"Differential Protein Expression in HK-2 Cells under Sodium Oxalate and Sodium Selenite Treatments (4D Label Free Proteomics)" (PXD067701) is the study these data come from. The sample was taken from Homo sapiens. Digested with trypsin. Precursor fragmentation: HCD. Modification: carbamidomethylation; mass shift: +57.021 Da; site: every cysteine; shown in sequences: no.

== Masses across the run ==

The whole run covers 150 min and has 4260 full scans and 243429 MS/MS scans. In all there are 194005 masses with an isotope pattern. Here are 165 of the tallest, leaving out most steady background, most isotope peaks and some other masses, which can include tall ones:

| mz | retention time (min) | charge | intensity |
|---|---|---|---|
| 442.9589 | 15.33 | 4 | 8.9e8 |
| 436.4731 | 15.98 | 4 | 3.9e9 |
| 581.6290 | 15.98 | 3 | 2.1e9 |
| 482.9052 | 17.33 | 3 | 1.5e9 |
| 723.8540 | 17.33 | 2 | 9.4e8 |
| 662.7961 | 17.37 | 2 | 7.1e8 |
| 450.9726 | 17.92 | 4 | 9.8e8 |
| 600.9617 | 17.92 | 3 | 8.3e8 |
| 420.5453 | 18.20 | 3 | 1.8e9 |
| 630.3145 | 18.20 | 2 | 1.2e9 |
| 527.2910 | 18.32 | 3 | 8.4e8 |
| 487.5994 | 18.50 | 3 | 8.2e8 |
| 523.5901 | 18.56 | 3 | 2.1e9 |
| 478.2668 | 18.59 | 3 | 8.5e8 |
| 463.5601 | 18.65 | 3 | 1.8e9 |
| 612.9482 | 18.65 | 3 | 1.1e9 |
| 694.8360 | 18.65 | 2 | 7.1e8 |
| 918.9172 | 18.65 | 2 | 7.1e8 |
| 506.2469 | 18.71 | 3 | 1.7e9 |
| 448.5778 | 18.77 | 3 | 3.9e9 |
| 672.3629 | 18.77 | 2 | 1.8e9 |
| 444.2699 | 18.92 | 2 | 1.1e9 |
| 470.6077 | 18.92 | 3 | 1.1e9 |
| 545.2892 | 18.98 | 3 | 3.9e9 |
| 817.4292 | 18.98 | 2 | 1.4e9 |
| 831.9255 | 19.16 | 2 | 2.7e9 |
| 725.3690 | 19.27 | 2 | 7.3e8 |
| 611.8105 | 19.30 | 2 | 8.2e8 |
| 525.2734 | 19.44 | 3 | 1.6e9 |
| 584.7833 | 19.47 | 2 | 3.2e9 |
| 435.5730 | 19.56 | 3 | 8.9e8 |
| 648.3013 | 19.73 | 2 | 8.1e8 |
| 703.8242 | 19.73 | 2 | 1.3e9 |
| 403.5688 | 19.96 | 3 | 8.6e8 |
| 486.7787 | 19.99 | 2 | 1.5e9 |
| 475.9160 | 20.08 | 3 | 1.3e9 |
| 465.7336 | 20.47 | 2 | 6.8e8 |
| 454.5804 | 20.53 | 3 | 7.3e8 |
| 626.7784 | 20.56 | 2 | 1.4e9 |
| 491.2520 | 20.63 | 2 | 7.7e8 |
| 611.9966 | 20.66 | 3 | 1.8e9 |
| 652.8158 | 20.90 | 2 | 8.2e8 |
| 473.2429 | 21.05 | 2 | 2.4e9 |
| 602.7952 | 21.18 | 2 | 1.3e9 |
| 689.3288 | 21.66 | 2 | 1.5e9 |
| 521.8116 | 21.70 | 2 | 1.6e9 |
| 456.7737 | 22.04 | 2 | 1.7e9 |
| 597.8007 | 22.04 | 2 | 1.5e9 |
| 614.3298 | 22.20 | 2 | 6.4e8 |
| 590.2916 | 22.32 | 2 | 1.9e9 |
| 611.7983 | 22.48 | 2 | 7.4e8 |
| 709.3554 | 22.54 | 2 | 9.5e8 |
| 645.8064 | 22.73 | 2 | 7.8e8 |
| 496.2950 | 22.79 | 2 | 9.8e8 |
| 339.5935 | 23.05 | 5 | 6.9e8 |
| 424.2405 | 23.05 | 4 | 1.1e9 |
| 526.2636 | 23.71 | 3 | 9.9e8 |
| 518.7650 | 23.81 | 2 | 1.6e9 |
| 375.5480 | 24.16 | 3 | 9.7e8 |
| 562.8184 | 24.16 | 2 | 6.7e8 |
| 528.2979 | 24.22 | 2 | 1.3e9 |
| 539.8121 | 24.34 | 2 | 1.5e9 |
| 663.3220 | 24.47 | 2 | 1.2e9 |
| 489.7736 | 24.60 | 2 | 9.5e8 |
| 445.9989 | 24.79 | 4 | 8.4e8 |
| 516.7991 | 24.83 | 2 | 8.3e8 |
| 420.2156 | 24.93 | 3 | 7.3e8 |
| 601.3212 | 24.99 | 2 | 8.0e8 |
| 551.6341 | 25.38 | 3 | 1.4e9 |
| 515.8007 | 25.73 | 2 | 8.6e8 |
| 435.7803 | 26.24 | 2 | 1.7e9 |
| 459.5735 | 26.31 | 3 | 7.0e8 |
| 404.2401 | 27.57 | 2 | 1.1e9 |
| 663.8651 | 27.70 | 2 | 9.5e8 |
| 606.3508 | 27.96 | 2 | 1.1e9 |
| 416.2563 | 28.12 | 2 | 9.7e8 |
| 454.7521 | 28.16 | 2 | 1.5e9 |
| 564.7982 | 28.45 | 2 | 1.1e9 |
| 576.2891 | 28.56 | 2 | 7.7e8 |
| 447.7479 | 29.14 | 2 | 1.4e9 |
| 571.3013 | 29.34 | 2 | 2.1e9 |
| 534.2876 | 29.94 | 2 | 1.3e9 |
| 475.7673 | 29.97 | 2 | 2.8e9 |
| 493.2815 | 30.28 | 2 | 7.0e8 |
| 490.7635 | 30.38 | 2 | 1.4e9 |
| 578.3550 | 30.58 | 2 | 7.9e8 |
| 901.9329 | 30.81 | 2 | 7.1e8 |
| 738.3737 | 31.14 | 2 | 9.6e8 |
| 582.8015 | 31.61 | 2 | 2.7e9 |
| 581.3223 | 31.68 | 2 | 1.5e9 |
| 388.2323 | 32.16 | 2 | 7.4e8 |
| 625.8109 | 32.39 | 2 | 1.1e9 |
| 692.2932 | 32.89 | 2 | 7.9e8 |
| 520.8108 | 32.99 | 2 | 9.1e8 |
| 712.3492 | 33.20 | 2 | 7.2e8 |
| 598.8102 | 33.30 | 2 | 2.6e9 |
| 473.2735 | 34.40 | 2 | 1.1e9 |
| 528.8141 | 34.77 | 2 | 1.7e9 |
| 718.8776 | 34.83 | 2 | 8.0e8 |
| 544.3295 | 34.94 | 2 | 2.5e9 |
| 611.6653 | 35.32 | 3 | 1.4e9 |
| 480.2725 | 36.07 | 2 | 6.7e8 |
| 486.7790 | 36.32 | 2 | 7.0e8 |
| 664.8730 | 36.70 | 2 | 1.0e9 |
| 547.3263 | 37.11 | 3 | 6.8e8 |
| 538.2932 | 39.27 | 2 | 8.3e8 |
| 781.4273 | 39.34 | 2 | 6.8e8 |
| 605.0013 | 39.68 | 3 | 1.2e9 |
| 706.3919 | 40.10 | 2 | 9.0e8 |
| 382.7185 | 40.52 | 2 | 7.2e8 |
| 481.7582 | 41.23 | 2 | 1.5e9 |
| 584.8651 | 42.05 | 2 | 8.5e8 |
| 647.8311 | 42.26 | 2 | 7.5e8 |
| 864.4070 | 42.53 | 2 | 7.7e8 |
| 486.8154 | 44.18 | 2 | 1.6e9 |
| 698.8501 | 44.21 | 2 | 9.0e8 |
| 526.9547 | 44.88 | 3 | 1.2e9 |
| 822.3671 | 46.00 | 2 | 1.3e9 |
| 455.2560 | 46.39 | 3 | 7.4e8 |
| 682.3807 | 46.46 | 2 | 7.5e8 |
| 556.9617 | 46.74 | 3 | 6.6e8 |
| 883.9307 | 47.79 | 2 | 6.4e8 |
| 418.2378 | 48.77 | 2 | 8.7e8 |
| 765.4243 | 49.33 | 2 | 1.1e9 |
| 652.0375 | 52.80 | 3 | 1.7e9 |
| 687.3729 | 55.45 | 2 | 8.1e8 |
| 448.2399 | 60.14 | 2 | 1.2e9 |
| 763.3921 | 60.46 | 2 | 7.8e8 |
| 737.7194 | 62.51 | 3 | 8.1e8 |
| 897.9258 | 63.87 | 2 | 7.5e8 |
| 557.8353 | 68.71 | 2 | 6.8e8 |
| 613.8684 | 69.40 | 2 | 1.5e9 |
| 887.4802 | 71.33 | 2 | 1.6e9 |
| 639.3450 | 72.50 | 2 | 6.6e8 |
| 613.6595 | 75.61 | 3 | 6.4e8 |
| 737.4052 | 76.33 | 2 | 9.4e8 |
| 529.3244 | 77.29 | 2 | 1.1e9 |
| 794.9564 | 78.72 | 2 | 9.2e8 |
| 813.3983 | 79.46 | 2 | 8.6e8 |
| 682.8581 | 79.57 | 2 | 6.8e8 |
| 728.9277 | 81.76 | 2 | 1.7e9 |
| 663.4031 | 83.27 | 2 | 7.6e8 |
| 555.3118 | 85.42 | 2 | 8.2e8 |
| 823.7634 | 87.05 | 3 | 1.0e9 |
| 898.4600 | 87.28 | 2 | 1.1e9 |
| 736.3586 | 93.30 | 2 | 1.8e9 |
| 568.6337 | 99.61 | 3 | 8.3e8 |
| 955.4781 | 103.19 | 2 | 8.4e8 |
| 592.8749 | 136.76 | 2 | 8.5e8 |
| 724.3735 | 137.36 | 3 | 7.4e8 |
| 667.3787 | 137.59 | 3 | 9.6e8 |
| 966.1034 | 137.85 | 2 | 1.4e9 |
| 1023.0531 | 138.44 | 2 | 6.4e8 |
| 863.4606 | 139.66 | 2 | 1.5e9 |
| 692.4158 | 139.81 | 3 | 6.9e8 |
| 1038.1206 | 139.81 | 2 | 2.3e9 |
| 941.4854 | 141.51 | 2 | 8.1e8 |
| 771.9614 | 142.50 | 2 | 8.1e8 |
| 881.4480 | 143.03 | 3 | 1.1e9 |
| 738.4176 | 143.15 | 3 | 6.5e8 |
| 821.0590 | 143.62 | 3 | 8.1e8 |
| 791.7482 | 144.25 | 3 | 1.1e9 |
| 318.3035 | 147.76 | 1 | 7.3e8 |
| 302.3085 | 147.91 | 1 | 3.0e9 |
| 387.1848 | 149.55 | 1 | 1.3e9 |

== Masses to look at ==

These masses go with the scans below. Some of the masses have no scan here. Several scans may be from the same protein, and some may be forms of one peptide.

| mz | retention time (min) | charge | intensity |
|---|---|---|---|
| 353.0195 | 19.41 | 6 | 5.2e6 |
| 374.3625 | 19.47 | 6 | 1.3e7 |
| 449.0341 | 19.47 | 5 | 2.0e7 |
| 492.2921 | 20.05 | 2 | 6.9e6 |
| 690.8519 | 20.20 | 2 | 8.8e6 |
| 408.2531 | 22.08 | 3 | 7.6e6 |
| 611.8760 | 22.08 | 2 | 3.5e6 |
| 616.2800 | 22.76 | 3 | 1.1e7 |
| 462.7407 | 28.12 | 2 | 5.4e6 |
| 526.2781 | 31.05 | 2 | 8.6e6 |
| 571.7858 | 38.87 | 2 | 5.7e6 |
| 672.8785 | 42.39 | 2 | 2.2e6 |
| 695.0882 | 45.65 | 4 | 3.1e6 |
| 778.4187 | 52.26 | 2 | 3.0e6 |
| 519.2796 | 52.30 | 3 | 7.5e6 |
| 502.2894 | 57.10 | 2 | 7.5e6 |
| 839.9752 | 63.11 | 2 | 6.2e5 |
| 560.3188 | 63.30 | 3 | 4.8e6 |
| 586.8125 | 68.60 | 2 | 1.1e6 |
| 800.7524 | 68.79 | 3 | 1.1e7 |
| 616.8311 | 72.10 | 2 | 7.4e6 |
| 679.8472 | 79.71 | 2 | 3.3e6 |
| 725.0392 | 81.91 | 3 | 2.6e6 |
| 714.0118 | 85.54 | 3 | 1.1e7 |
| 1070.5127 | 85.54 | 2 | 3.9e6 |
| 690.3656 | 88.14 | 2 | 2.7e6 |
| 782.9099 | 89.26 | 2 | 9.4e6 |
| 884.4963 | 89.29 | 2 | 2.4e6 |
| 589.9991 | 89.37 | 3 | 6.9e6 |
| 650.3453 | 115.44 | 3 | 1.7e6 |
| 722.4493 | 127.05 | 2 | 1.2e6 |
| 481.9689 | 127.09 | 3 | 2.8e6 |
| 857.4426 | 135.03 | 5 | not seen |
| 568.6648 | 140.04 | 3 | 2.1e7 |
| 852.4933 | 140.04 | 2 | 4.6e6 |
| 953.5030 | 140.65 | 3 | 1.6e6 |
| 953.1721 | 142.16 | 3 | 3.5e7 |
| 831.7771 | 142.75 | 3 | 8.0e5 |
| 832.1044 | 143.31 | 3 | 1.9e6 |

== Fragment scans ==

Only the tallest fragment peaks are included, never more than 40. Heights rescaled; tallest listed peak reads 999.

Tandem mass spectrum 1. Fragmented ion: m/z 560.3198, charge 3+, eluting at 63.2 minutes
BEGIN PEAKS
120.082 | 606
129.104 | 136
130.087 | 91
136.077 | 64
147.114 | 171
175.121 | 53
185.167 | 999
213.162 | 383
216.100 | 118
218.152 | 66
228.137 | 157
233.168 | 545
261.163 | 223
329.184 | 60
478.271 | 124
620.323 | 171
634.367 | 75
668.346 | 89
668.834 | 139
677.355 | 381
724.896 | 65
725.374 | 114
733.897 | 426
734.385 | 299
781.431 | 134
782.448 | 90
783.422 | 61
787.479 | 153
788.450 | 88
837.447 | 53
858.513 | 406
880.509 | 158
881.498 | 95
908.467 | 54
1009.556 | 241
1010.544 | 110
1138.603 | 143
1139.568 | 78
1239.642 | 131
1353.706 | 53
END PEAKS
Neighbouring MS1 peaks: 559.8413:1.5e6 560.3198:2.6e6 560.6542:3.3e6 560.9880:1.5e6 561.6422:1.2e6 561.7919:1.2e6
Suggested sequence: LVINTEEVFRPYAK (prob. 99%)
Peak annotations: {"a2": 185.167, "immonium F": 120.082, "y12++": 733.897, "b2": 213.162, "y11++": 677.355, "y8": 1009.556, "y1": 147.114, "y10++": 620.323, "y7": 880.509, "int. IN": 228.137, "y9": 1138.603, "y11-NH3++": 668.834, "y1-H2O": 129.104, "y6": 781.431, "y10": 1239.642, "y4": 478.271, "int. NT": 216.100, "y12-NH3++": 725.374, "y1-NH3": 130.087, "y11-H2O++": 668.346, "y5": 634.367, "y2": 218.152, "y12-H2O++": 724.896, "immonium Y": 136.077, "y13++": 783.422, "int. INT": 329.184, "y11": 1353.706}

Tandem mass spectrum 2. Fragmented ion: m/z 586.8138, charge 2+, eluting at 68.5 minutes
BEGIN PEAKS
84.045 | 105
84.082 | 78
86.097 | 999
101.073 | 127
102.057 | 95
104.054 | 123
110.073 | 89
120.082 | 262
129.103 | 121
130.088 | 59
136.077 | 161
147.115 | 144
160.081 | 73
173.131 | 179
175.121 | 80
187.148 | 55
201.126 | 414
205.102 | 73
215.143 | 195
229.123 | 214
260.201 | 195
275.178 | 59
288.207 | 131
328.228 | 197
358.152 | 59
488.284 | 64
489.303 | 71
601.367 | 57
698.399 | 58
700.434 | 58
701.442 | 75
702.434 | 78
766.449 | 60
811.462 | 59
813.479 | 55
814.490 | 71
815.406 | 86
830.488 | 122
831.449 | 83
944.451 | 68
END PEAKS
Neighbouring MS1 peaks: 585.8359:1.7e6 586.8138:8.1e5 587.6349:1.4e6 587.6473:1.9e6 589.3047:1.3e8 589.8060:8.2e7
Suggested sequence: MTELYFQLK (prob. 60%)
Peak annotations: {"immonium L/I": 86.097, "immonium F": 120.082, "y2": 260.201, "immonium Y": 136.077, "y1": 147.115, "immonium M": 104.054, "y1-H2O": 129.103, "immonium E-H2O": 84.045, "immonium E": 102.057, "immonium K-NH3": 84.082, "a2": 205.102, "y6": 811.462, "y1-NH3": 130.088, "y5": 698.399}

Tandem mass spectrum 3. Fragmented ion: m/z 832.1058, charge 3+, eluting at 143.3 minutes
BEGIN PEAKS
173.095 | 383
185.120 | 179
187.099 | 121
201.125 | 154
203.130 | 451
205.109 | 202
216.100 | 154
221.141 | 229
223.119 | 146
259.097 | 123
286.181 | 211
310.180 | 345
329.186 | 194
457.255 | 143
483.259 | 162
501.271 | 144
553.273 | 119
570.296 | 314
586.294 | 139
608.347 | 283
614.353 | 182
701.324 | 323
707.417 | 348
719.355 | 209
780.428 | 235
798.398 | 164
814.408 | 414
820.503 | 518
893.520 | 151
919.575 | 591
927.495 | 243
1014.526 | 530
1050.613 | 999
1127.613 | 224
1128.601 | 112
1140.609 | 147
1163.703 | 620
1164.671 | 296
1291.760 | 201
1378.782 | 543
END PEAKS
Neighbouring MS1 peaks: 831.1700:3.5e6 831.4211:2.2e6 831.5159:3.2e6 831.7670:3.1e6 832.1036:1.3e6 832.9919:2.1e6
Suggested sequence: QGLN(deam)GVPILSEEELSLLDEFYK (prob. 85%)
Peak annotations: {"y8": 1014.526, "y6": 814.408, "y2": 310.180, "y5": 701.324, "b6": 570.296, "y7": 927.495, "b8": 780.428, "y9": 1127.613, "b9": 893.520, "y3": 457.255, "y4": 586.294, "b6-NH3": 553.273}

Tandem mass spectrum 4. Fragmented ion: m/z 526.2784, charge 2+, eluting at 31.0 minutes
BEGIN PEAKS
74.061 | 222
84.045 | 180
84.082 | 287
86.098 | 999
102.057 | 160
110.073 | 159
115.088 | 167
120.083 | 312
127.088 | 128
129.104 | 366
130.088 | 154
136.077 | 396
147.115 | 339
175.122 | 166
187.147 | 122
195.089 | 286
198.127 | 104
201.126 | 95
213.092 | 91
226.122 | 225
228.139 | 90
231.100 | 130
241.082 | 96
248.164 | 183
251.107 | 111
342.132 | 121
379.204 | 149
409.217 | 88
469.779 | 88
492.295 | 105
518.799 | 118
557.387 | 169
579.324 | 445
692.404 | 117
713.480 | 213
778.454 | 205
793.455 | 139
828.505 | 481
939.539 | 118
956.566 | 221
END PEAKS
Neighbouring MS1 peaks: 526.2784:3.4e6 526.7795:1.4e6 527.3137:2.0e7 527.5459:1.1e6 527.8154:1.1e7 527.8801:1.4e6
Suggested sequence: EETLSLMTK (prob. 99%)
Peak annotations: {"immonium L/I": 86.098, "y5": 579.324, "y1-H2O": 129.104, "y1": 147.115, "immonium K-NH3": 84.082, "immonium T": 74.061, "y2": 248.164, "immonium E-H2O": 84.045, "a1": 102.057, "y1-NH3": 130.088, "y3": 379.204, "y7": 793.455, "a2": 231.100, "b3-H2O": 342.132, "y6": 692.404, "y4": 492.295, "b2-H2O": 241.082}

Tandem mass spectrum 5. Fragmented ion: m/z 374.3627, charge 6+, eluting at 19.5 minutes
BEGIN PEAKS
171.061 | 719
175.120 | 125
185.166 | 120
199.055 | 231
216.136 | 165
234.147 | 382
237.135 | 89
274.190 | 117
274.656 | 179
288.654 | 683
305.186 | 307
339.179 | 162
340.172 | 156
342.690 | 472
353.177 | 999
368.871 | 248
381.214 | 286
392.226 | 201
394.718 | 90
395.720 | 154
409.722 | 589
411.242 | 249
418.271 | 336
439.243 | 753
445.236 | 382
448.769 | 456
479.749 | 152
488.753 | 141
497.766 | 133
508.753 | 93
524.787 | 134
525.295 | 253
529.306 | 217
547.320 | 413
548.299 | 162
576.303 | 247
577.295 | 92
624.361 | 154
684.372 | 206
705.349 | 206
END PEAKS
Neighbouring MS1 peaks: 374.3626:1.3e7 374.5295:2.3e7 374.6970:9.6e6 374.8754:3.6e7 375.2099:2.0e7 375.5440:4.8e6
Suggested sequence: QGIFHIHEACSSIHVNHVR (prob. 90%)
Peak annotations: {"y6++": 381.214, "y4": 525.295, "y3": 411.242, "y5": 624.361, "y9++": 524.787, "y1": 175.120, "y2": 274.190, "b9-NH3++": 508.753}

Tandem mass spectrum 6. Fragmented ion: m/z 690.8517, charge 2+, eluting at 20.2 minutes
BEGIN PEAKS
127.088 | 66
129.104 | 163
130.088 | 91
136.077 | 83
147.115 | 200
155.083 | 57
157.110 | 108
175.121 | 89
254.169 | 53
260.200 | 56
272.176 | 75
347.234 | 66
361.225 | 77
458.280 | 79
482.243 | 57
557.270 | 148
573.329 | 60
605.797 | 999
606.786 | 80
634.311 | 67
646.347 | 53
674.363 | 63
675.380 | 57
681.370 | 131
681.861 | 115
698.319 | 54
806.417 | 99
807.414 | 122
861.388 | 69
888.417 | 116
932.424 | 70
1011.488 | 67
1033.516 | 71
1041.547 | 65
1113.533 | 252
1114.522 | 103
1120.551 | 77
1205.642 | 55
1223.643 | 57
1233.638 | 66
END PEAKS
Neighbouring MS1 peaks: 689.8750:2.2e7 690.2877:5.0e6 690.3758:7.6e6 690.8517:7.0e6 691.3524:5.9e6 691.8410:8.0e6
Suggested sequence: LGPPQGEEDSVPR (prob. 99%)
Peak annotations: {"y11++": 605.797, "y10": 1113.533, "y10++": 557.270, "y8": 888.417, "y1-H2O": 157.110, "y1": 175.121, "y4": 458.280, "y2": 272.176, "y12++": 634.311, "int. GP-CO": 127.088, "int. GP": 155.083}

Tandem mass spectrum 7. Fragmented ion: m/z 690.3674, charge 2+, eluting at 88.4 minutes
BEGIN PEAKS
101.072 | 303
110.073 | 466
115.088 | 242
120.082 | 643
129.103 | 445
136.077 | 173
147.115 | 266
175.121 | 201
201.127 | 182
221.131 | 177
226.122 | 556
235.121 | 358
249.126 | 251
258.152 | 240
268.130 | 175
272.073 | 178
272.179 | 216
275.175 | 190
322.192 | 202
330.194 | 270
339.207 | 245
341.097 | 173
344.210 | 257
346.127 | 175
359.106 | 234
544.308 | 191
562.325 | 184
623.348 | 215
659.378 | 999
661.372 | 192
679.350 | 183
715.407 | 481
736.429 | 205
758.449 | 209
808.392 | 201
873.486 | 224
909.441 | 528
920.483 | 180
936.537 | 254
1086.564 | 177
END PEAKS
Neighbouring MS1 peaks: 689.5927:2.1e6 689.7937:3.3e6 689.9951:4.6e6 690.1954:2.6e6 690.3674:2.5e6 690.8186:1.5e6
Suggested sequence: EADQSLLTFIDK (prob. 65%)
Peak annotations: {"immonium F": 120.082, "y1-H2O": 129.103, "immonium Q": 101.072, "y1": 147.115, "y8": 936.537, "y5": 623.348, "y6": 736.429}

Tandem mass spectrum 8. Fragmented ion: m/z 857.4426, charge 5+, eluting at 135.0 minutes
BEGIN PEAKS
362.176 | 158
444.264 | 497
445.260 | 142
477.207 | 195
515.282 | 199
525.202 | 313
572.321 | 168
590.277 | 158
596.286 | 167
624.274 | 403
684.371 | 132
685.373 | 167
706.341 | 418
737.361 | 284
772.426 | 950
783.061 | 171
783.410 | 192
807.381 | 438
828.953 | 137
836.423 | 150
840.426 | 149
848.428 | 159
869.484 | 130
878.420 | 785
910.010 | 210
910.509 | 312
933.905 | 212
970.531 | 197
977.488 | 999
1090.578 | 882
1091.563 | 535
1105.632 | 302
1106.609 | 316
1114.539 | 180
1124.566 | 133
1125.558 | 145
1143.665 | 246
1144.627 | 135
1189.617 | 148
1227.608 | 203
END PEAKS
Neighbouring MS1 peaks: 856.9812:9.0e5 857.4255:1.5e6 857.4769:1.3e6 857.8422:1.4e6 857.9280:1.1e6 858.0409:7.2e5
Suggested sequence: LDLTLEIQTVGEQEN(deam)GDEAPGVWMIPTSDPAANLHPAKPK (prob. 40%)
Peak annotations: {"y15++": 772.426, "y8-NH3++": 444.264, "y11": 1143.665, "y15+++": 515.282, "b6": 685.373, "y16++": 828.953}

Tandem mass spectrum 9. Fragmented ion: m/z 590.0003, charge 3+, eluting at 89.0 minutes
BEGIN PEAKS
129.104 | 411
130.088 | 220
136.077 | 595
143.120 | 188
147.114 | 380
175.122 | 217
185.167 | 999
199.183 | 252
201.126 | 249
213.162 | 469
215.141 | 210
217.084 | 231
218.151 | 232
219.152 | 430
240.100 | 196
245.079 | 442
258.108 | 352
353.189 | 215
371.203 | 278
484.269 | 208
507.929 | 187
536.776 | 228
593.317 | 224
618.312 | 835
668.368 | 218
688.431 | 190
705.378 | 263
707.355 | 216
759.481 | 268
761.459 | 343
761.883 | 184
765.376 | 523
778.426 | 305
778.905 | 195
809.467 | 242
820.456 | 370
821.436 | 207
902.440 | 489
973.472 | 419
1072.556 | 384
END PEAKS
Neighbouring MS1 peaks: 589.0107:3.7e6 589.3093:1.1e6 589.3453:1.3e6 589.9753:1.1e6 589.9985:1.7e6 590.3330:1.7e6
Suggested sequence: VLEQLIVAHFPMQSR (prob. 99%)
Peak annotations: {"a2": 185.167, "y5": 618.312, "y6": 765.376, "y7": 902.440, "b2": 213.162, "y8": 973.472, "y9": 1072.556, "y12-NH3++": 705.378, "y9++": 536.776, "y10++": 593.317, "y1": 175.122}

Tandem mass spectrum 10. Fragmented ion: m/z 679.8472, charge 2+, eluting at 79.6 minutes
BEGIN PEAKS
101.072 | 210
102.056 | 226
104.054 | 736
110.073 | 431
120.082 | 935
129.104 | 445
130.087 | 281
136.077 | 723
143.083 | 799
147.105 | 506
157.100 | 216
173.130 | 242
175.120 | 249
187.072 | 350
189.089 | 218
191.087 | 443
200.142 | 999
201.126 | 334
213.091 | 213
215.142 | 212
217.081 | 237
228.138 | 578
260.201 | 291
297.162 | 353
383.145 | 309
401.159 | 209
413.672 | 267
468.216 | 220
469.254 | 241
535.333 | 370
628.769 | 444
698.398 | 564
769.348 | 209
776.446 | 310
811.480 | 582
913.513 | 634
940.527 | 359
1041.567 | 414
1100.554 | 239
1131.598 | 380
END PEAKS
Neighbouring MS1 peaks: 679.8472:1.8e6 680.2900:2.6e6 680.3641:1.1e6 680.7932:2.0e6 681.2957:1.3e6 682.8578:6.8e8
Suggested sequence: EGMTELYFQLK (prob. 99%)
Peak annotations: {"immonium F": 120.082, "immonium M": 104.054, "immonium Y": 136.077, "y6": 811.480, "y5": 698.398, "y1-H2O": 129.104, "y8": 1041.567, "y4": 535.333, "y7": 940.527, "b2": 187.072, "y2": 260.201, "y1-NH3": 130.087, "a1": 102.056, "immonium Q": 101.072, "b4-H2O": 401.159}

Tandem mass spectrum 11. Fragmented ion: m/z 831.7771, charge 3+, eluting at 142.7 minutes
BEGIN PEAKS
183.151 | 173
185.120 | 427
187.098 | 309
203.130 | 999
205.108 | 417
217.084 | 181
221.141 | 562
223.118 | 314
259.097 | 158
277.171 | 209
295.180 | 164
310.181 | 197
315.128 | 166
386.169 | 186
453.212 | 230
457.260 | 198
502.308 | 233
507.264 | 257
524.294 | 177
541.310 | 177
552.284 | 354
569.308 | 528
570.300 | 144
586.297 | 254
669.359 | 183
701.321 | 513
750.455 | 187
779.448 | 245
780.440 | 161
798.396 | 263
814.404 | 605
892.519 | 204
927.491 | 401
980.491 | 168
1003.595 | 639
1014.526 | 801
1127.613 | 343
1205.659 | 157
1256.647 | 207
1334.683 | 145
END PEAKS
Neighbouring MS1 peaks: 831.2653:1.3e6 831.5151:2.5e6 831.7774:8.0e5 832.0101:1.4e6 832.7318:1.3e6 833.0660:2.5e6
Against scan 3, the neutral mass is about 0.99 Da lighter. Recurring here: scan 3's y2, y4, y5, y6, y7, y8 and y9. Shifted by that mass: that scan's b6 to 569.308, b8 to 779.448, b9 to 892.519.
Suggested sequence: QGLNGVPILSEEELSLLDEFYK (prob. 99%)
Peak annotations: {"y8": 1014.526, "y6": 814.404, "b6": 569.308, "y5": 701.321, "y7": 927.491, "b6-NH3": 552.284, "y9": 1127.613, "y4": 586.297, "b8": 779.448, "b5-NH3": 453.212, "y10": 1256.647, "b9": 892.519, "y2": 310.181, "a6": 541.310}

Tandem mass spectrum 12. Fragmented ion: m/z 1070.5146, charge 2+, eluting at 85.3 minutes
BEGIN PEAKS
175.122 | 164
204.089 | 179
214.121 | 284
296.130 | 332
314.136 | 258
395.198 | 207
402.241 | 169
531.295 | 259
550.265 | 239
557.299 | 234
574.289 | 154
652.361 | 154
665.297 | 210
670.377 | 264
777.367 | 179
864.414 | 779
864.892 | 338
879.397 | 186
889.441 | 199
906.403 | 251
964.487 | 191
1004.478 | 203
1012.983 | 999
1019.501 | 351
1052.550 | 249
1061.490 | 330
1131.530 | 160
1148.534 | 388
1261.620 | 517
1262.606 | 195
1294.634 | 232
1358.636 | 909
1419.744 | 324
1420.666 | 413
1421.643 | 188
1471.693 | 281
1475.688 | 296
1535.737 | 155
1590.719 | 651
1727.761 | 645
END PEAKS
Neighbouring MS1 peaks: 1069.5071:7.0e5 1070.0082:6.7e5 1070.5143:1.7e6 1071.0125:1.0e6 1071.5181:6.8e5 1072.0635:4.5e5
Suggested sequence: DPTVHDDVLELEMDELNR (prob. 99%)
Peak annotations: {"y17++": 1012.983, "y14++": 864.414, "y13": 1590.719, "y14": 1727.761, "y10": 1261.620, "y9": 1148.534, "y8": 1019.501, "b3-H2O": 296.130, "precursor-H2O++": 1061.490, "y12": 1475.688, "y4": 531.295, "b3": 314.136, "y7": 906.403, "b5": 550.265, "b6": 665.297, "b4-H2O": 395.198, "y17-NH3++": 1004.478, "b8": 879.397, "y6": 777.367, "y3": 402.241, "y1": 175.122}

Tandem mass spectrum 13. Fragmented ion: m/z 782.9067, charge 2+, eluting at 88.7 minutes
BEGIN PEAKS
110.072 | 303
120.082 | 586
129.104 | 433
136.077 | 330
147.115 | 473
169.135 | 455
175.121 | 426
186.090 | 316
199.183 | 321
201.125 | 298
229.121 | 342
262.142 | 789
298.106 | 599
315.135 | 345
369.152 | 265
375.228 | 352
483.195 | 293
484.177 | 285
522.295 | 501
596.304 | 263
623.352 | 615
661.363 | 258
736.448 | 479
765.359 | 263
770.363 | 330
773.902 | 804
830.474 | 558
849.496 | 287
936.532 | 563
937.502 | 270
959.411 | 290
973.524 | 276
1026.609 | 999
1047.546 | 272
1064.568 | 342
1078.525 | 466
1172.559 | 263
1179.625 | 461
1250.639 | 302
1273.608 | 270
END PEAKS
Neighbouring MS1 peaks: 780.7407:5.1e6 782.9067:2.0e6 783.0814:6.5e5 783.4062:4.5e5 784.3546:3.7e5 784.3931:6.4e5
Suggested sequence: QGEADQSLLTFIDK (prob. 99%)
Peak annotations: {"precursor-H2O++": 773.902, "y2": 262.142, "y5": 623.352, "b3-NH3": 298.106, "immonium F": 120.082, "y8": 936.532, "y4": 522.295, "y1": 147.115, "y10": 1179.625, "y1-H2O": 129.104, "y3": 375.228, "b3": 315.135, "int. ID": 229.121, "b2": 186.090, "y11": 1250.639, "int. SL": 201.125, "b5-H2O": 483.195, "y7": 849.496, "b5-NH3": 484.177, "b11-H2O": 1172.559}

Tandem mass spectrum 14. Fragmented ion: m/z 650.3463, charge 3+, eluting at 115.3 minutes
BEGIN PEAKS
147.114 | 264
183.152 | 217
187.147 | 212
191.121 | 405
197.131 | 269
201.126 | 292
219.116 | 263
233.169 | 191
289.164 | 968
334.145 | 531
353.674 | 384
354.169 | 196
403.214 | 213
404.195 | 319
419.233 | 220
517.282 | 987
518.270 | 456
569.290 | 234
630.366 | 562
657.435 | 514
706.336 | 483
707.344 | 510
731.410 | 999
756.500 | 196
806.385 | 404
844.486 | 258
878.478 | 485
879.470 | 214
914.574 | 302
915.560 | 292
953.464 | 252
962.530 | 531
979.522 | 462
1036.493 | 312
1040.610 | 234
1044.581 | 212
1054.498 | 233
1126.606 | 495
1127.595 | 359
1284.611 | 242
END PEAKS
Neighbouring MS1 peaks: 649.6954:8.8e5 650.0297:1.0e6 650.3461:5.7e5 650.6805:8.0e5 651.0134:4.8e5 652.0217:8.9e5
Suggested sequence: QPFVDHVFTFTILDNR (prob. 99%)
Peak annotations: {"y6": 731.410, "y4": 517.282, "y2": 289.164, "y5": 630.366, "y9": 1126.606, "y7": 878.478, "b6-H2O": 706.336, "y8": 979.522, "b7-NH3": 806.385, "b6-H2O++": 353.674, "y3": 404.195, "b8-NH3": 953.464, "b9-NH3": 1054.498, "b7-H2O++": 403.214, "b6-NH3++": 354.169}

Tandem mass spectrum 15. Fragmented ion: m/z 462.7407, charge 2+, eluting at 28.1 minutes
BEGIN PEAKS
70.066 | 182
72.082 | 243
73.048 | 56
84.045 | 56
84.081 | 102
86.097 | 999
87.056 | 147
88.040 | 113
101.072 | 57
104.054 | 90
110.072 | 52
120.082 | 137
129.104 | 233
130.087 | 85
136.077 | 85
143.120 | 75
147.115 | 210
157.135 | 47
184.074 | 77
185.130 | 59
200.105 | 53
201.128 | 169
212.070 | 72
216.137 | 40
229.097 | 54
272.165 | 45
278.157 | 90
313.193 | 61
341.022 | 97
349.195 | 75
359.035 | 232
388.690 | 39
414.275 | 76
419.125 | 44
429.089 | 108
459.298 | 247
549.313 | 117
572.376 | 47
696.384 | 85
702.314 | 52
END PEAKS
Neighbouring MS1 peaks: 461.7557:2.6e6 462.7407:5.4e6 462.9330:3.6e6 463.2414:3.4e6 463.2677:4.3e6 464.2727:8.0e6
Suggested sequence: NNFSLAMK (prob. 99%)
Peak annotations: {"immonium L/I": 86.097, "y1-H2O": 129.104, "y1": 147.115, "int. SL": 201.128, "a1": 87.056, "immonium F": 120.082, "y5": 549.313, "immonium K-NH3": 84.081, "y2": 278.157, "immonium M": 104.054, "y1-NH3": 130.087, "y6": 696.384, "y3": 349.195, "b2-NH3": 212.070, "int. LA": 185.130, "b2": 229.097, "int. LA-CO": 157.135, "int. SLA": 272.165}

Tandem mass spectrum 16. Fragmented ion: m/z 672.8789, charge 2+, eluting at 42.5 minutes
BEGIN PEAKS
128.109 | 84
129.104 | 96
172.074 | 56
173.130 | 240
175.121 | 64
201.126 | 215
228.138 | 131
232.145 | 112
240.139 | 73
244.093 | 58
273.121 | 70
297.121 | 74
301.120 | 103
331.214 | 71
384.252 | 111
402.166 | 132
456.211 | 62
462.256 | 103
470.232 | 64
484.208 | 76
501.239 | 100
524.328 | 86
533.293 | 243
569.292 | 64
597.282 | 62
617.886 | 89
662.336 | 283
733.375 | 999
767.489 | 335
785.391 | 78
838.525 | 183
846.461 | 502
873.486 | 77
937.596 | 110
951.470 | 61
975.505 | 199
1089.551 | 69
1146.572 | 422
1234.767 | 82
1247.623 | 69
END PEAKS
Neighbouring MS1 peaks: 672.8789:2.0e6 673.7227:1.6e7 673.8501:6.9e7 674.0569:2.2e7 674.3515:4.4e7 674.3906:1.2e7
Suggested sequence: VQMLGSLGGQINK (prob. 50%)
Peak annotations: {"b2": 228.138, "y1-H2O": 129.104, "y9": 873.486}

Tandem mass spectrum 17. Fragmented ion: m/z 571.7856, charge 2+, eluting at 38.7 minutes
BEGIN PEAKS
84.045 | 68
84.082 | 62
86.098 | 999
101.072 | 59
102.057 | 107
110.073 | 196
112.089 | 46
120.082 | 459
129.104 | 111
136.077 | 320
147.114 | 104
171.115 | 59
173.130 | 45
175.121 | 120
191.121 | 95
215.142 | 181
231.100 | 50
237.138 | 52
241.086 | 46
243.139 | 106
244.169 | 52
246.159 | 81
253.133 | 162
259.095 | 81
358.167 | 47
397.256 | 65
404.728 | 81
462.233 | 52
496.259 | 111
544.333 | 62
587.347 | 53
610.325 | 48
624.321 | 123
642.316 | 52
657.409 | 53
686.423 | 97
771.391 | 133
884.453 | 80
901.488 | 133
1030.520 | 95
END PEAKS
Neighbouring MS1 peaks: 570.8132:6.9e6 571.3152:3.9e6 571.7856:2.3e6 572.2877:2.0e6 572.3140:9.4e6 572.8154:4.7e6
Suggested sequence: EELFQSSFR (prob. 99%)
Peak annotations: {"immonium L/I": 86.098, "immonium F": 120.082, "int. EL-CO": 215.142, "y6": 771.391, "y5": 624.321, "y1": 175.121, "y4": 496.259, "a1": 102.057, "int. EL": 243.139, "b2": 259.095, "immonium E-H2O": 84.045, "immonium Q": 101.072, "a2": 231.100, "b2-H2O": 241.086, "immonium R-NH3": 112.089}

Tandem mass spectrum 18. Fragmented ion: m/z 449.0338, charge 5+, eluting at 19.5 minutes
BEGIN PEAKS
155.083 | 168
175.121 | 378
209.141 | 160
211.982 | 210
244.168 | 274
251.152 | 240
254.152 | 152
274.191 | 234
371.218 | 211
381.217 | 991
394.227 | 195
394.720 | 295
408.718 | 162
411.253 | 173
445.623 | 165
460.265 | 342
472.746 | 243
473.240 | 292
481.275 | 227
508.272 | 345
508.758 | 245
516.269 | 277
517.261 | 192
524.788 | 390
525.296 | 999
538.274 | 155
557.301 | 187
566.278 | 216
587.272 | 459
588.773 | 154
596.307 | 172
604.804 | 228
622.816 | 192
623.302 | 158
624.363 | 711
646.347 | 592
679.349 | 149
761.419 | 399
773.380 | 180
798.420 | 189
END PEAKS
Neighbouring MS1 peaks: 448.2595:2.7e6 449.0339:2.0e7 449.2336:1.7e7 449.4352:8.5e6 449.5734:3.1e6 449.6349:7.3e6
The same neutral mass as scan 5, in a different charge state and at about the same time. The peaks in common include scan 5's y1, y2, y4, y5, y6++ and y9++.
Suggested sequence: QGIFHIHEACSSIHVNHVR (prob. 99%)
Peak annotations: {"y4": 525.296, "y6++": 381.217, "y5": 624.363, "y6": 761.419, "y9++": 524.788, "y1": 175.121, "y4-NH3": 508.272, "b8-NH3++": 473.240, "y9-NH3++": 516.269, "b9-NH3++": 508.758, "b8-H2O++": 472.746, "int. HI": 251.152, "y2": 274.191, "y10++": 604.804, "y8++": 481.275, "b5-NH3": 566.278, "y3-NH3": 394.227, "b9++": 517.261, "y13++": 773.380, "y3": 411.253, "precursor-NH3^5": 445.623, "b7-NH3++": 408.718, "b10-NH3++": 588.773}

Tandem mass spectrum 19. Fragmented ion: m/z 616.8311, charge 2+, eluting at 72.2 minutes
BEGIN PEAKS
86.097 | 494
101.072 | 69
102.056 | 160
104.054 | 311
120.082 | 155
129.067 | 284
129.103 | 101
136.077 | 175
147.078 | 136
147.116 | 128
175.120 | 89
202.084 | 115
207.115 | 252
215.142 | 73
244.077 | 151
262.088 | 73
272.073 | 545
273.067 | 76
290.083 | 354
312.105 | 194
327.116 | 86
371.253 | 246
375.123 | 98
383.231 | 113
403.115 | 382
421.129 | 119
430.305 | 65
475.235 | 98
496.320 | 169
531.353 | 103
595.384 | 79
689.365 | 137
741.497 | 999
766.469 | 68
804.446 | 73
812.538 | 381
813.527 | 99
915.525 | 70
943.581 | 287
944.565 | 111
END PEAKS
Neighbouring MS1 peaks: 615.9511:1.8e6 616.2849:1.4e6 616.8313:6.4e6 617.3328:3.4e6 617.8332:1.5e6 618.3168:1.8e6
Suggested sequence: ECMAPLTALVK (prob. 99%)
Peak annotations: {"y7": 741.497, "b2-H2O": 272.073, "immonium L/I": 86.097, "b3-H2O": 403.115, "y8": 812.538, "b2": 290.083, "immonium M": 104.054, "y9": 943.581, "y7++": 371.253, "int. PLTAL": 496.320, "a1": 102.056, "y1": 147.116, "b3": 421.129, "y5": 531.353, "y1-H2O": 129.103, "a2": 262.088, "int. LT": 215.142, "y4": 430.305}

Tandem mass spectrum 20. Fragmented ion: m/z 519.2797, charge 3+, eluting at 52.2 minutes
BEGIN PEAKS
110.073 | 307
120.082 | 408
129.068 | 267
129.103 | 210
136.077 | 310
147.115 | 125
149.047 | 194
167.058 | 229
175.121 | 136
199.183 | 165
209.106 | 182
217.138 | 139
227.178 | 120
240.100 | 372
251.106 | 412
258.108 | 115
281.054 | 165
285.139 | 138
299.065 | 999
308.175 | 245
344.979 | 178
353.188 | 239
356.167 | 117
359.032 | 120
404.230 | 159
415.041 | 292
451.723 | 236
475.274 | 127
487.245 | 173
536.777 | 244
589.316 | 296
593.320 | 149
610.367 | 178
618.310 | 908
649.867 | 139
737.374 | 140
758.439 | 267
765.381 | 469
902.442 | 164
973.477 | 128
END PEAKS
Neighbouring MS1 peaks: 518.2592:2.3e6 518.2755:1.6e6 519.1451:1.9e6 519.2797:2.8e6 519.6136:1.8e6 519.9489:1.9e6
Against scan 9, this peptide measures about 212.16 Da lighter. Shared peaks include that scan's y1, y5, y6, y7, y8, y9++ and y10++.
Suggested sequence: EQLIVAHFPMQSR (prob. 99%)
Peak annotations: {"y5": 618.310, "y6": 765.381, "immonium F": 120.082, "b2-H2O": 240.100, "immonium H": 110.073, "int. VAH": 308.175, "y9++": 536.777, "b3-H2O": 353.188, "y7++": 451.723, "int. AH": 209.106, "y8++": 487.245, "int. LI-CO": 199.183, "y7": 902.442, "y10++": 593.320, "y11++": 649.867, "int. HF": 285.139, "y1": 175.121, "y8": 973.477, "int. LI": 227.178, "b2": 258.108}

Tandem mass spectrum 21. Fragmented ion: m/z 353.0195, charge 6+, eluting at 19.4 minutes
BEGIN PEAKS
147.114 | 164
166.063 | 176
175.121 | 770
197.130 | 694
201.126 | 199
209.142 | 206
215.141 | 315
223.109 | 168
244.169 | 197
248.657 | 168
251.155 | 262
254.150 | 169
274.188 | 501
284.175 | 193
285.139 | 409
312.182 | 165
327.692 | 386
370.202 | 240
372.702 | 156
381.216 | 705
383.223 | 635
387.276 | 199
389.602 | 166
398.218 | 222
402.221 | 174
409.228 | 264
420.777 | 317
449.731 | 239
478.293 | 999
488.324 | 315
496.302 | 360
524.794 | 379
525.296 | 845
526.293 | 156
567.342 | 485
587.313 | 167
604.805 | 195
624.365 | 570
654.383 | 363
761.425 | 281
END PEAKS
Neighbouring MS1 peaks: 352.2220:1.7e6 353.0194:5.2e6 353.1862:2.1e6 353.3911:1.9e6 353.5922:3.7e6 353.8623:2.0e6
Against scan 5, this peptide measures about 128.06 Da lighter. The peaks in common include scan 5's y1, y2, y4, y5, y6++ and y9++.
Suggested sequence: GIFHIHEACSSIHVNHVR (prob. 90%)
Peak annotations: {"y4": 525.296, "y1": 175.121, "y6++": 381.216, "y5": 624.365, "y2": 274.188, "y9++": 524.794, "y6": 761.425, "y10++": 604.805, "y6-NH3++": 372.702}

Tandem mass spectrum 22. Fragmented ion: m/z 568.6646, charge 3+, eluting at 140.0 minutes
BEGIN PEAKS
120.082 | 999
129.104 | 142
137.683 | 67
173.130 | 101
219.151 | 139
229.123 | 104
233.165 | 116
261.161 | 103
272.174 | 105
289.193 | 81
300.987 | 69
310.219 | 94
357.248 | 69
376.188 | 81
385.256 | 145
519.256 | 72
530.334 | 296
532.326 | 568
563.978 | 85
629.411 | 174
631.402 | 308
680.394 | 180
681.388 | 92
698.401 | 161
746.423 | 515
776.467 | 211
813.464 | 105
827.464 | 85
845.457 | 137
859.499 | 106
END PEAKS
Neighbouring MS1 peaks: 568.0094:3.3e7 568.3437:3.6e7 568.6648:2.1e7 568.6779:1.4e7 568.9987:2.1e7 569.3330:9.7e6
Suggested sequence: EMKPVIFLDVFLPR (prob. 99%)
Peak annotations: {"immonium F": 120.082, "y4": 532.326, "y6": 746.423, "y5": 631.402, "b6": 698.401, "y3": 385.256, "b7": 845.457, "int. IF-CO": 233.165, "y7": 859.499, "y2": 272.174, "int. IF": 261.161, "b7-H2O": 827.464, "int. FLD": 376.188}

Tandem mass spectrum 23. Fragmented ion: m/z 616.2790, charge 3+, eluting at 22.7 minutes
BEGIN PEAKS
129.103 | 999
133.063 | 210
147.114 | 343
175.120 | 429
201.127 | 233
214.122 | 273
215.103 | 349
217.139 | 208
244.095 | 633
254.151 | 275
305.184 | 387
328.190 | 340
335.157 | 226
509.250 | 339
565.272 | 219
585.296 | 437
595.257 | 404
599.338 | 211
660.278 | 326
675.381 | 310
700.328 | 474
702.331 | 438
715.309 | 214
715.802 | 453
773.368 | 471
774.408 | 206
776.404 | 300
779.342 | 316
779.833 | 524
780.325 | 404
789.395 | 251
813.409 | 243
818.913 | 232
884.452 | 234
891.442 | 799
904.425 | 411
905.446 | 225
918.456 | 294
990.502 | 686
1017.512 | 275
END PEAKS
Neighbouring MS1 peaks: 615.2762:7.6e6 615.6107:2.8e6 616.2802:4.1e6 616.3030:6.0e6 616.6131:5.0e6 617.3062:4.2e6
Suggested sequence: GTIQQCCDAIDHLCR (prob. 90%)
Peak annotations: {"y12-NH3++": 779.833, "y5": 700.328, "y11-NH3++": 715.802, "y4": 585.296, "y1": 175.120, "y10++": 660.278, "y12-H2O++": 779.342, "b3-H2O": 254.151, "y6": 813.409, "y7": 884.452, "y2": 335.157, "y11-H2O++": 715.309}

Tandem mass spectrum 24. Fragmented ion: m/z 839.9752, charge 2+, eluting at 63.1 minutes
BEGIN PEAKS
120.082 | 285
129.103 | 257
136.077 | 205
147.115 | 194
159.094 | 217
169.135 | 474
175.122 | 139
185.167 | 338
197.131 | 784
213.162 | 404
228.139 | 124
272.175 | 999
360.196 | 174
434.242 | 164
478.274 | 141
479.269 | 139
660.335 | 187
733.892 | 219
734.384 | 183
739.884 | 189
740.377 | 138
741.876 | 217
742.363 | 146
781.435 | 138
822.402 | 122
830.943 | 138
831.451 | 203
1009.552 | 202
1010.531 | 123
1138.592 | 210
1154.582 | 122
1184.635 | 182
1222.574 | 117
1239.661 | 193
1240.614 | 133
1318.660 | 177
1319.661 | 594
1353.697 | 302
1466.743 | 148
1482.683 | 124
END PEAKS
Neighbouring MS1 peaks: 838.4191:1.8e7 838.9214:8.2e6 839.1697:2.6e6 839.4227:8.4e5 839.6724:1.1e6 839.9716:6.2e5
The same neutral mass as scan 1, in a different charge state and at about the same time. The peaks in common include that scan's y1, y4, y6, y8, y9, y10, y11 and y12++.
Suggested sequence: LVINTEEVFRPYAK (prob. 99%)
Peak annotations: {"b2": 213.162, "a2": 185.167, "y11": 1353.697, "immonium F": 120.082, "y1-H2O": 129.103, "y12++": 733.892, "y9": 1138.592, "immonium Y": 136.077, "precursor-NH3++": 831.451, "y8": 1009.552, "y1": 147.115, "y10": 1239.661, "b10-NH3": 1184.635, "y12": 1466.743, "y4": 478.274, "y6": 781.435, "precursor-H2O++": 830.943}

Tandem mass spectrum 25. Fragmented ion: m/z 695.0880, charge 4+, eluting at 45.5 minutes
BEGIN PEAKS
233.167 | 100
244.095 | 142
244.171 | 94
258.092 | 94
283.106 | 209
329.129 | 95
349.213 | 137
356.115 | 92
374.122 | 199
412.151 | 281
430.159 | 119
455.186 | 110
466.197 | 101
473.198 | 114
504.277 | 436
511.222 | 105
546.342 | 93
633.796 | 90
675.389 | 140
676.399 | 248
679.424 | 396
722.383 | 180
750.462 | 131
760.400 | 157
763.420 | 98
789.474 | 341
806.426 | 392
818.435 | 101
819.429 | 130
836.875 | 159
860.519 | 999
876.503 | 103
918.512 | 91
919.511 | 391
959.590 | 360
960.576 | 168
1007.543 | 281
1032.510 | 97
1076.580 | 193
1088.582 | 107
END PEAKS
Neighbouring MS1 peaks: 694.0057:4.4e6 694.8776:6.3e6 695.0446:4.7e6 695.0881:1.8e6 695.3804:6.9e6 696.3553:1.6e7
Suggested sequence: IFQGSFGGPTLYENPHYQSPNMHR (prob. 60%)
Peak annotations: {"y13++": 836.875, "a2": 233.167, "y10++": 633.796}

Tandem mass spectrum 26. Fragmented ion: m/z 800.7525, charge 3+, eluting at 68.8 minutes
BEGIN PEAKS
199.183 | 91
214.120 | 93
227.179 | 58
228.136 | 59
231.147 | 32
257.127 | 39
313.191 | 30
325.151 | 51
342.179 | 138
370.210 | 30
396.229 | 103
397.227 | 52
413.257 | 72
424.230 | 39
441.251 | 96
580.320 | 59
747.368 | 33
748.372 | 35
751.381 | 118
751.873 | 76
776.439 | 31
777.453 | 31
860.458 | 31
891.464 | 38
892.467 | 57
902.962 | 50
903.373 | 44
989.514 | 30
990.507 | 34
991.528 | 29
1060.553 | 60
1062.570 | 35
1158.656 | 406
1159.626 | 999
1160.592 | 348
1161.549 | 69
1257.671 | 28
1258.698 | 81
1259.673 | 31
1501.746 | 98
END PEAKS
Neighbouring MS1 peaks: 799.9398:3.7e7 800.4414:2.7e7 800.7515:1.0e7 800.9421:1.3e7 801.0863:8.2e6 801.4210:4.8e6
Suggested sequence: IIANALSSEPACLAEIEEDKAR (prob. 60%)
Peak annotations: {"y13++": 751.381, "y13": 1501.746, "a2": 199.183, "y9": 1060.553, "b2": 227.179, "y6": 747.368, "y7": 860.458, "y8": 989.514}
Likely also present: GGVQVPAVDISSSLGGR [z=2] - b3 214.120, b4 342.179, b5 441.251, y8 776.439, y9 891.464

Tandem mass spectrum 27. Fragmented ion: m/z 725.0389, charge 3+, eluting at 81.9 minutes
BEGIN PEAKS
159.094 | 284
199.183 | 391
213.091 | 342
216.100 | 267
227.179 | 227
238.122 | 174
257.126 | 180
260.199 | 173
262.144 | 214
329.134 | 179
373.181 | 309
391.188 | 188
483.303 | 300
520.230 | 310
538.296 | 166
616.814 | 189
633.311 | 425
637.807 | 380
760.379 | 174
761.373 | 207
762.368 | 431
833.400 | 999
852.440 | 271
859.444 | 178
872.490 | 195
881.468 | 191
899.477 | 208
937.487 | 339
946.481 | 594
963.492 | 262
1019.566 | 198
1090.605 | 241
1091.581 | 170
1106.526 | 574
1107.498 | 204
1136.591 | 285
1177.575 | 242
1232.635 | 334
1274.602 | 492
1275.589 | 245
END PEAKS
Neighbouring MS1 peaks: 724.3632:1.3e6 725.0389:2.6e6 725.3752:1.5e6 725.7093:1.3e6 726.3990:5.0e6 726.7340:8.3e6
Suggested sequence: IIANALSSEPACLAEIEEDK (prob. 90%)
Peak annotations: {"y7": 833.400, "y8": 946.481, "y9": 1106.526, "y11": 1274.602, "y6": 762.368, "y5": 633.311, "a2": 199.183, "y11++": 637.807, "y4": 520.230, "y3-H2O": 373.181, "b5": 483.303, "y10": 1177.575, "b2": 227.179, "y2": 262.144, "b9": 899.477, "b9-H2O": 881.468, "y3": 391.188, "int. ANA": 257.126, "int. PAC": 329.134}

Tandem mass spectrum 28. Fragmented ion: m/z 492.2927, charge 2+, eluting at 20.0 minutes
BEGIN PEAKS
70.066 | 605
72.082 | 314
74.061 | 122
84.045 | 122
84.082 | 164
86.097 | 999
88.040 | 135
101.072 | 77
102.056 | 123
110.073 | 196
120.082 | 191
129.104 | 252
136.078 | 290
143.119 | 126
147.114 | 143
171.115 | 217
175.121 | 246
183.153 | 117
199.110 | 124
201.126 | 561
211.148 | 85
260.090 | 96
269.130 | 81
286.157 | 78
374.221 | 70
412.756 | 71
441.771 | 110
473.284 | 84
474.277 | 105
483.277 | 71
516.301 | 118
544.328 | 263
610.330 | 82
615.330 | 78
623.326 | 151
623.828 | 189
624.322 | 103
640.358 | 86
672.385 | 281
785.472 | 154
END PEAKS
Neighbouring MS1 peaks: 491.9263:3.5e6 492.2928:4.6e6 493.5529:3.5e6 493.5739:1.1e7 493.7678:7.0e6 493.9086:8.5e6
Suggested sequence: TPLQAVAQR (prob. 99%)
Peak annotations: {"immonium L/I": 86.097, "immonium P": 70.066, "immonium V": 72.082, "y6": 672.385, "y5": 544.328, "y1": 175.121, "a2": 171.115, "y7": 785.472, "b2": 199.110, "immonium Q-NH3": 84.045, "a1": 74.061, "int. PL-CO": 183.153, "y8++": 441.771, "int. PL": 211.148, "y4": 473.284, "y2-NH3": 286.157, "immonium Q": 101.072, "y3": 374.221}

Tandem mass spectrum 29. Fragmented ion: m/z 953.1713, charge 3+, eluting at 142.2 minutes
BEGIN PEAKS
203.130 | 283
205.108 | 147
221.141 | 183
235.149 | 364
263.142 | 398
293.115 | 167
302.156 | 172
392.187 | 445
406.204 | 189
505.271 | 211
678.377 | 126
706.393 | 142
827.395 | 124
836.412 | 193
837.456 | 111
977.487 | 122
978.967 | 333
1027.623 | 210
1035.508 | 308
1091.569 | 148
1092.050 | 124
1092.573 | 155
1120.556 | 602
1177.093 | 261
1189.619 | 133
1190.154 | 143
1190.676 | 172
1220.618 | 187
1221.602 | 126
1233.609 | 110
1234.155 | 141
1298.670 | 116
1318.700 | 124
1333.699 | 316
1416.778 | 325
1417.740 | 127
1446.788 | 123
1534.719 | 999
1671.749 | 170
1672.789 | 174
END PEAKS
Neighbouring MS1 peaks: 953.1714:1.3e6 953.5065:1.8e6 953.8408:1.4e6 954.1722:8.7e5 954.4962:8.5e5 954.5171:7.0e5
Suggested sequence: VYELLGLLGEVHPSEMINNAENLFR (prob. 90%)
Peak annotations: {"y13": 1534.719, "y20++": 1120.556, "b3": 392.187, "b2": 263.142, "y17++": 978.967, "y18++": 1035.508, "y21++": 1177.093, "b4": 505.271, "y14++": 836.412, "int. YE": 293.115, "y10": 1221.602, "y14-H2O++": 827.395, "y19++": 1092.050, "y8": 977.487}
Likely also present: NFAQIIEADEVLLFER [z=2] - y9 1091.569, y10 1220.618, y11 1333.699, y12 1446.788

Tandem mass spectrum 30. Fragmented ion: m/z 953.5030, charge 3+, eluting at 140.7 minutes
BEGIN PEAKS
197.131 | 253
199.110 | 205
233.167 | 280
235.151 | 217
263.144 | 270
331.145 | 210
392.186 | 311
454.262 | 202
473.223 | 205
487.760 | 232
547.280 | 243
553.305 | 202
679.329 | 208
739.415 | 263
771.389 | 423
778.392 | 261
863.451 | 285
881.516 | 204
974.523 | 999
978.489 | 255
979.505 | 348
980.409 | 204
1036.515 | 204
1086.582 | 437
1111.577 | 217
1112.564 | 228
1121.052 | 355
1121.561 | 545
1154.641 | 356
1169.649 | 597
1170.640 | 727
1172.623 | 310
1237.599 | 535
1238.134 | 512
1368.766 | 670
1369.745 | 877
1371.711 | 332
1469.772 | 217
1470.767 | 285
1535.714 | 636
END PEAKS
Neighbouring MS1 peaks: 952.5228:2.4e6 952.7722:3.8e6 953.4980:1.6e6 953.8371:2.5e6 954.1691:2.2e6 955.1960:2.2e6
Compared with scan 29, this peptide measures about 1.00 Da heavier. Recurring here: that scan's b2 and b3. Shifted by that mass, divided by the ion's charge: that scan's y8 to 978.489, y13 to 1535.714, y20++ to 1121.052.
Suggested sequence: VYELLGLLGEVHPSEMIN(deam)NAENLFR (prob. 55%)
Peak annotations: {"y13": 1535.714, "y20++ iso1": 1121.561, "y20++": 1121.052, "y24-NH3++": 1371.711, "b3": 392.186, "y7": 863.451, "b2": 263.144, "y8": 978.489, "y20-NH3++": 1112.564, "a2": 235.151}

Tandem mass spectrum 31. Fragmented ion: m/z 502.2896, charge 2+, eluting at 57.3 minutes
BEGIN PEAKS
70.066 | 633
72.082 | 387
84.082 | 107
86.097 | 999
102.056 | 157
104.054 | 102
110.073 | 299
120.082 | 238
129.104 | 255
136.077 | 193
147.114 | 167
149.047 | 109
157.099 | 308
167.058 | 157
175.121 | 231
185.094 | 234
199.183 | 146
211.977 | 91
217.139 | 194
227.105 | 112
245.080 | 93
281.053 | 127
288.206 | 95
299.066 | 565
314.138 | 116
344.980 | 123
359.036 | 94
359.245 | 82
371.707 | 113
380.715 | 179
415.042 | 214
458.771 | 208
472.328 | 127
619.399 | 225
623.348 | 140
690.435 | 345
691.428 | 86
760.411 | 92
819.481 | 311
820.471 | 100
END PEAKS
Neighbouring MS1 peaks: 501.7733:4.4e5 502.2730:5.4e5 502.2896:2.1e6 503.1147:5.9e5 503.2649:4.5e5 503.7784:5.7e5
Suggested sequence: SPEAFLALR (prob. 99%)
Peak annotations: {"immonium L/I": 86.097, "immonium P": 70.066, "y6": 690.435, "y7": 819.481, "a2": 157.099, "immonium F": 120.082, "b2": 185.094, "y1": 175.121, "y5": 619.399, "y8++": 458.771, "immonium E": 102.056, "y4": 472.328, "b3": 314.138, "int. PE": 227.105, "y2": 288.206, "y3": 359.245}

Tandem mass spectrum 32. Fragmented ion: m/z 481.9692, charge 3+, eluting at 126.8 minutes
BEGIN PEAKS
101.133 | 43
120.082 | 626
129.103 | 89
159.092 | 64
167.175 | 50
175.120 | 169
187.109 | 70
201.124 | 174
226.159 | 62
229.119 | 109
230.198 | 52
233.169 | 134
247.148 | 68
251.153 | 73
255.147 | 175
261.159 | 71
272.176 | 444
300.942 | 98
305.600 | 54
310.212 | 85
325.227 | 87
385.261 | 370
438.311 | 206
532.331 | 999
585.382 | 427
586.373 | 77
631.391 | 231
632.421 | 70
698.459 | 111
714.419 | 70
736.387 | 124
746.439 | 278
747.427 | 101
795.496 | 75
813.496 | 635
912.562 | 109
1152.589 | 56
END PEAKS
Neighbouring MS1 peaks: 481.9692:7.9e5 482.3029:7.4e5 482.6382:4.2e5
Relative to scan 22, the neutral mass is about 260.09 Da lighter. Recurring here: that scan's y2, y3, y4, y5 and y6. Moved by the same mass: scan 22's b6 to 438.311 (b4 here), b7 to 585.382 (b5 here).
Suggested sequence: KPVIFLDVFLPR (prob. 99%)
Peak annotations: {"y4": 532.331, "b7": 813.496, "immonium F": 120.082, "y2": 272.176, "b5": 585.382, "y3": 385.261, "y6": 746.439, "y5": 631.391, "b4": 438.311, "y2-NH3": 255.147, "int. LD-CO": 201.124, "y1": 175.120, "b6": 698.459, "int. LD": 229.119, "b8": 912.562, "b3": 325.227, "b7-H2O": 795.496, "int. VF": 247.148, "b2": 226.159}

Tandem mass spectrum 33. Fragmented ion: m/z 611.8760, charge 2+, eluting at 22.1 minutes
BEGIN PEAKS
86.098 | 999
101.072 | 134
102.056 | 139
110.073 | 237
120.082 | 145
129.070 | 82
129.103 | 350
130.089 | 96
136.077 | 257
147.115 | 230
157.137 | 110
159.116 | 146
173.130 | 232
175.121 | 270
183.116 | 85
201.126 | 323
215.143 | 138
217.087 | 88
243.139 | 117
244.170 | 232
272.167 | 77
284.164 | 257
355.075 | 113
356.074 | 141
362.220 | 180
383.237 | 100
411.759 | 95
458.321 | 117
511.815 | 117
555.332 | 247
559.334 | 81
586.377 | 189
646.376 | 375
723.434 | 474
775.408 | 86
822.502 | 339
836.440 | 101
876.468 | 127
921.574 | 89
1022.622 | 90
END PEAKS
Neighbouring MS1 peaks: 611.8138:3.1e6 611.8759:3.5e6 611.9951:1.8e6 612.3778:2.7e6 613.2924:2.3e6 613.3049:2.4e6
Suggested sequence: ISTVVHQGLIR (prob. 99%)
Peak annotations: {"immonium L/I": 86.098, "y6": 723.434, "y7": 822.502, "b2": 201.126, "y1": 175.121, "b3-H2O": 284.164, "y10++": 555.332, "immonium H": 110.073, "a2": 173.130, "y5": 586.377, "y6++": 362.220, "immonium Q": 101.072, "y9++": 511.815, "b4-H2O": 383.237, "y7++": 411.759, "y9": 1022.622, "y8": 921.574, "b2-H2O": 183.116}

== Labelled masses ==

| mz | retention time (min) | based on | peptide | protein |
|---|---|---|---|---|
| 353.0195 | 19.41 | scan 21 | GIFHIHEACSSIHVNHVR | ACOT9 |
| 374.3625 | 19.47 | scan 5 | QGIFHIHEACSSIHVNHVR | ACOT9 |
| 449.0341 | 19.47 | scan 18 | QGIFHIHEACSSIHVNHVR | ACOT9 |
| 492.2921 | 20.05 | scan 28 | TPLQAVAQR | PRKDC |
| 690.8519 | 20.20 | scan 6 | LGPPQGEEDSVPR | PRKDC |
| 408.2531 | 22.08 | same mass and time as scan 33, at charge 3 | ISTVVHQGLIR | PRKDC |
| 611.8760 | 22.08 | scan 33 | ISTVVHQGLIR | PRKDC |
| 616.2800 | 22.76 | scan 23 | GTIQQCCDAIDHLCR | PRKDC |
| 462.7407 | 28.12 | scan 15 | NNFSLAMK | PRKDC |
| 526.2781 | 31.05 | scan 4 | EETLSLMTK | PRKDC |
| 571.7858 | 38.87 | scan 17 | EELFQSSFR | PRKDC |
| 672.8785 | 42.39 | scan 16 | VQMLGSLGGQINK (only a guess) | PRKDC, if the peptide is right |
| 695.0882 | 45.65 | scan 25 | IFQGSFGGPTLYENPHYQSPNMHR (uncertain) | BRIX1, if the peptide is right |
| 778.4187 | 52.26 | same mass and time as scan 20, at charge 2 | EQLIVAHFPMQSR | PRKDC |
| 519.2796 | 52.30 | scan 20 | EQLIVAHFPMQSR | PRKDC |
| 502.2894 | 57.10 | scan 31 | SPEAFLALR | PRKDC |
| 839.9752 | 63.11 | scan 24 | LVINTEEVFRPYAK | PRKDC |
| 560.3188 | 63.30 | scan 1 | LVINTEEVFRPYAK | PRKDC |
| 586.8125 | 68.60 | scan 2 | MTELYFQLK (uncertain) | PRKDC, if the peptide is right |
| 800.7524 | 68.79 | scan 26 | IIANALSSEPACLAEIEEDKAR (uncertain) | PRKDC, if the peptide is right |
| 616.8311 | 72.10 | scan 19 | ECMAPLTALVK | PRKDC |
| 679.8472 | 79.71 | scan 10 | EGMTELYFQLK | PRKDC |
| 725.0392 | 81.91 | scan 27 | IIANALSSEPACLAEIEEDK | PRKDC |
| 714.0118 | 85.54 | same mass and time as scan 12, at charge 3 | DPTVHDDVLELEMDELNR | PRKDC |
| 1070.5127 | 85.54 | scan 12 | DPTVHDDVLELEMDELNR | PRKDC |
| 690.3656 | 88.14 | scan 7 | EADQSLLTFIDK (uncertain) | PRKDC, if the peptide is right |
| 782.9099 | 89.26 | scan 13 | QGEADQSLLTFIDK | PRKDC |
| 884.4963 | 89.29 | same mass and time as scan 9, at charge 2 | VLEQLIVAHFPMQSR | PRKDC |
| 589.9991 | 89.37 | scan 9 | VLEQLIVAHFPMQSR | PRKDC |
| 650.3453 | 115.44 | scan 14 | QPFVDHVFTFTILDNR | BRIX1 |
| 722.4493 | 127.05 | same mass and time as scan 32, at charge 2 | KPVIFLDVFLPR | PRKDC |
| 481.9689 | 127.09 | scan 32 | KPVIFLDVFLPR | PRKDC |
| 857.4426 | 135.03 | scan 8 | LDLTLEIQTVGEQEN(deam)GDEAPGVWMIPTSDPAANLHPAKPK (only a guess) | PRKDC, if the peptide is right |
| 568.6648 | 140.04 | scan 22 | EMKPVIFLDVFLPR | PRKDC |
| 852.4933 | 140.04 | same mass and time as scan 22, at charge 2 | EMKPVIFLDVFLPR | PRKDC |
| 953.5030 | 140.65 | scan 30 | VYELLGLLGEVHPSEMIN(deam)NAENLFR (uncertain) | PRKDC, if the peptide is right |
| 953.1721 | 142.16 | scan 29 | VYELLGLLGEVHPSEMINNAENLFR | PRKDC |
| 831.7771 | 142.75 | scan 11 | QGLNGVPILSEEELSLLDEFYK | CAPRIN1 |
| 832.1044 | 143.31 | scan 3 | QGLN(deam)GVPILSEEELSLLDEFYK | CAPRIN1 |

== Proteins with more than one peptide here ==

- Scans 1, 4, 6, 9, 10, 12, 13, 15, 17, 19, 20, 22, 23, 24, 27, 28, 29, 31, 32 and 33: 19 peptides of DNA-dependent protein kinase catalytic subunit (PRKDC, P78527). These scans cover residues 174-198, 479-489, 900-913, 1122-1136, 1713-1727, 1775-1783, 2073-2090, 2092-2102, 2108-2120, 2149-2162, 2406-2416, 2792-2800, 3054-3067, 3250-3257, 3336-3355, 3477-3485 and 3893-3901 of its 4128 residues. Scans 2, 7, 8, 16, 26 and 30 may belong here too.
- Scans 5, 18 and 21: 2 peptides of Isoform 4 of Acyl-coenzyme A thioesterase 9, mitochondrial (ACOT9, Q9Y305-4). These scans cover residues 32-50 of its 448 residues.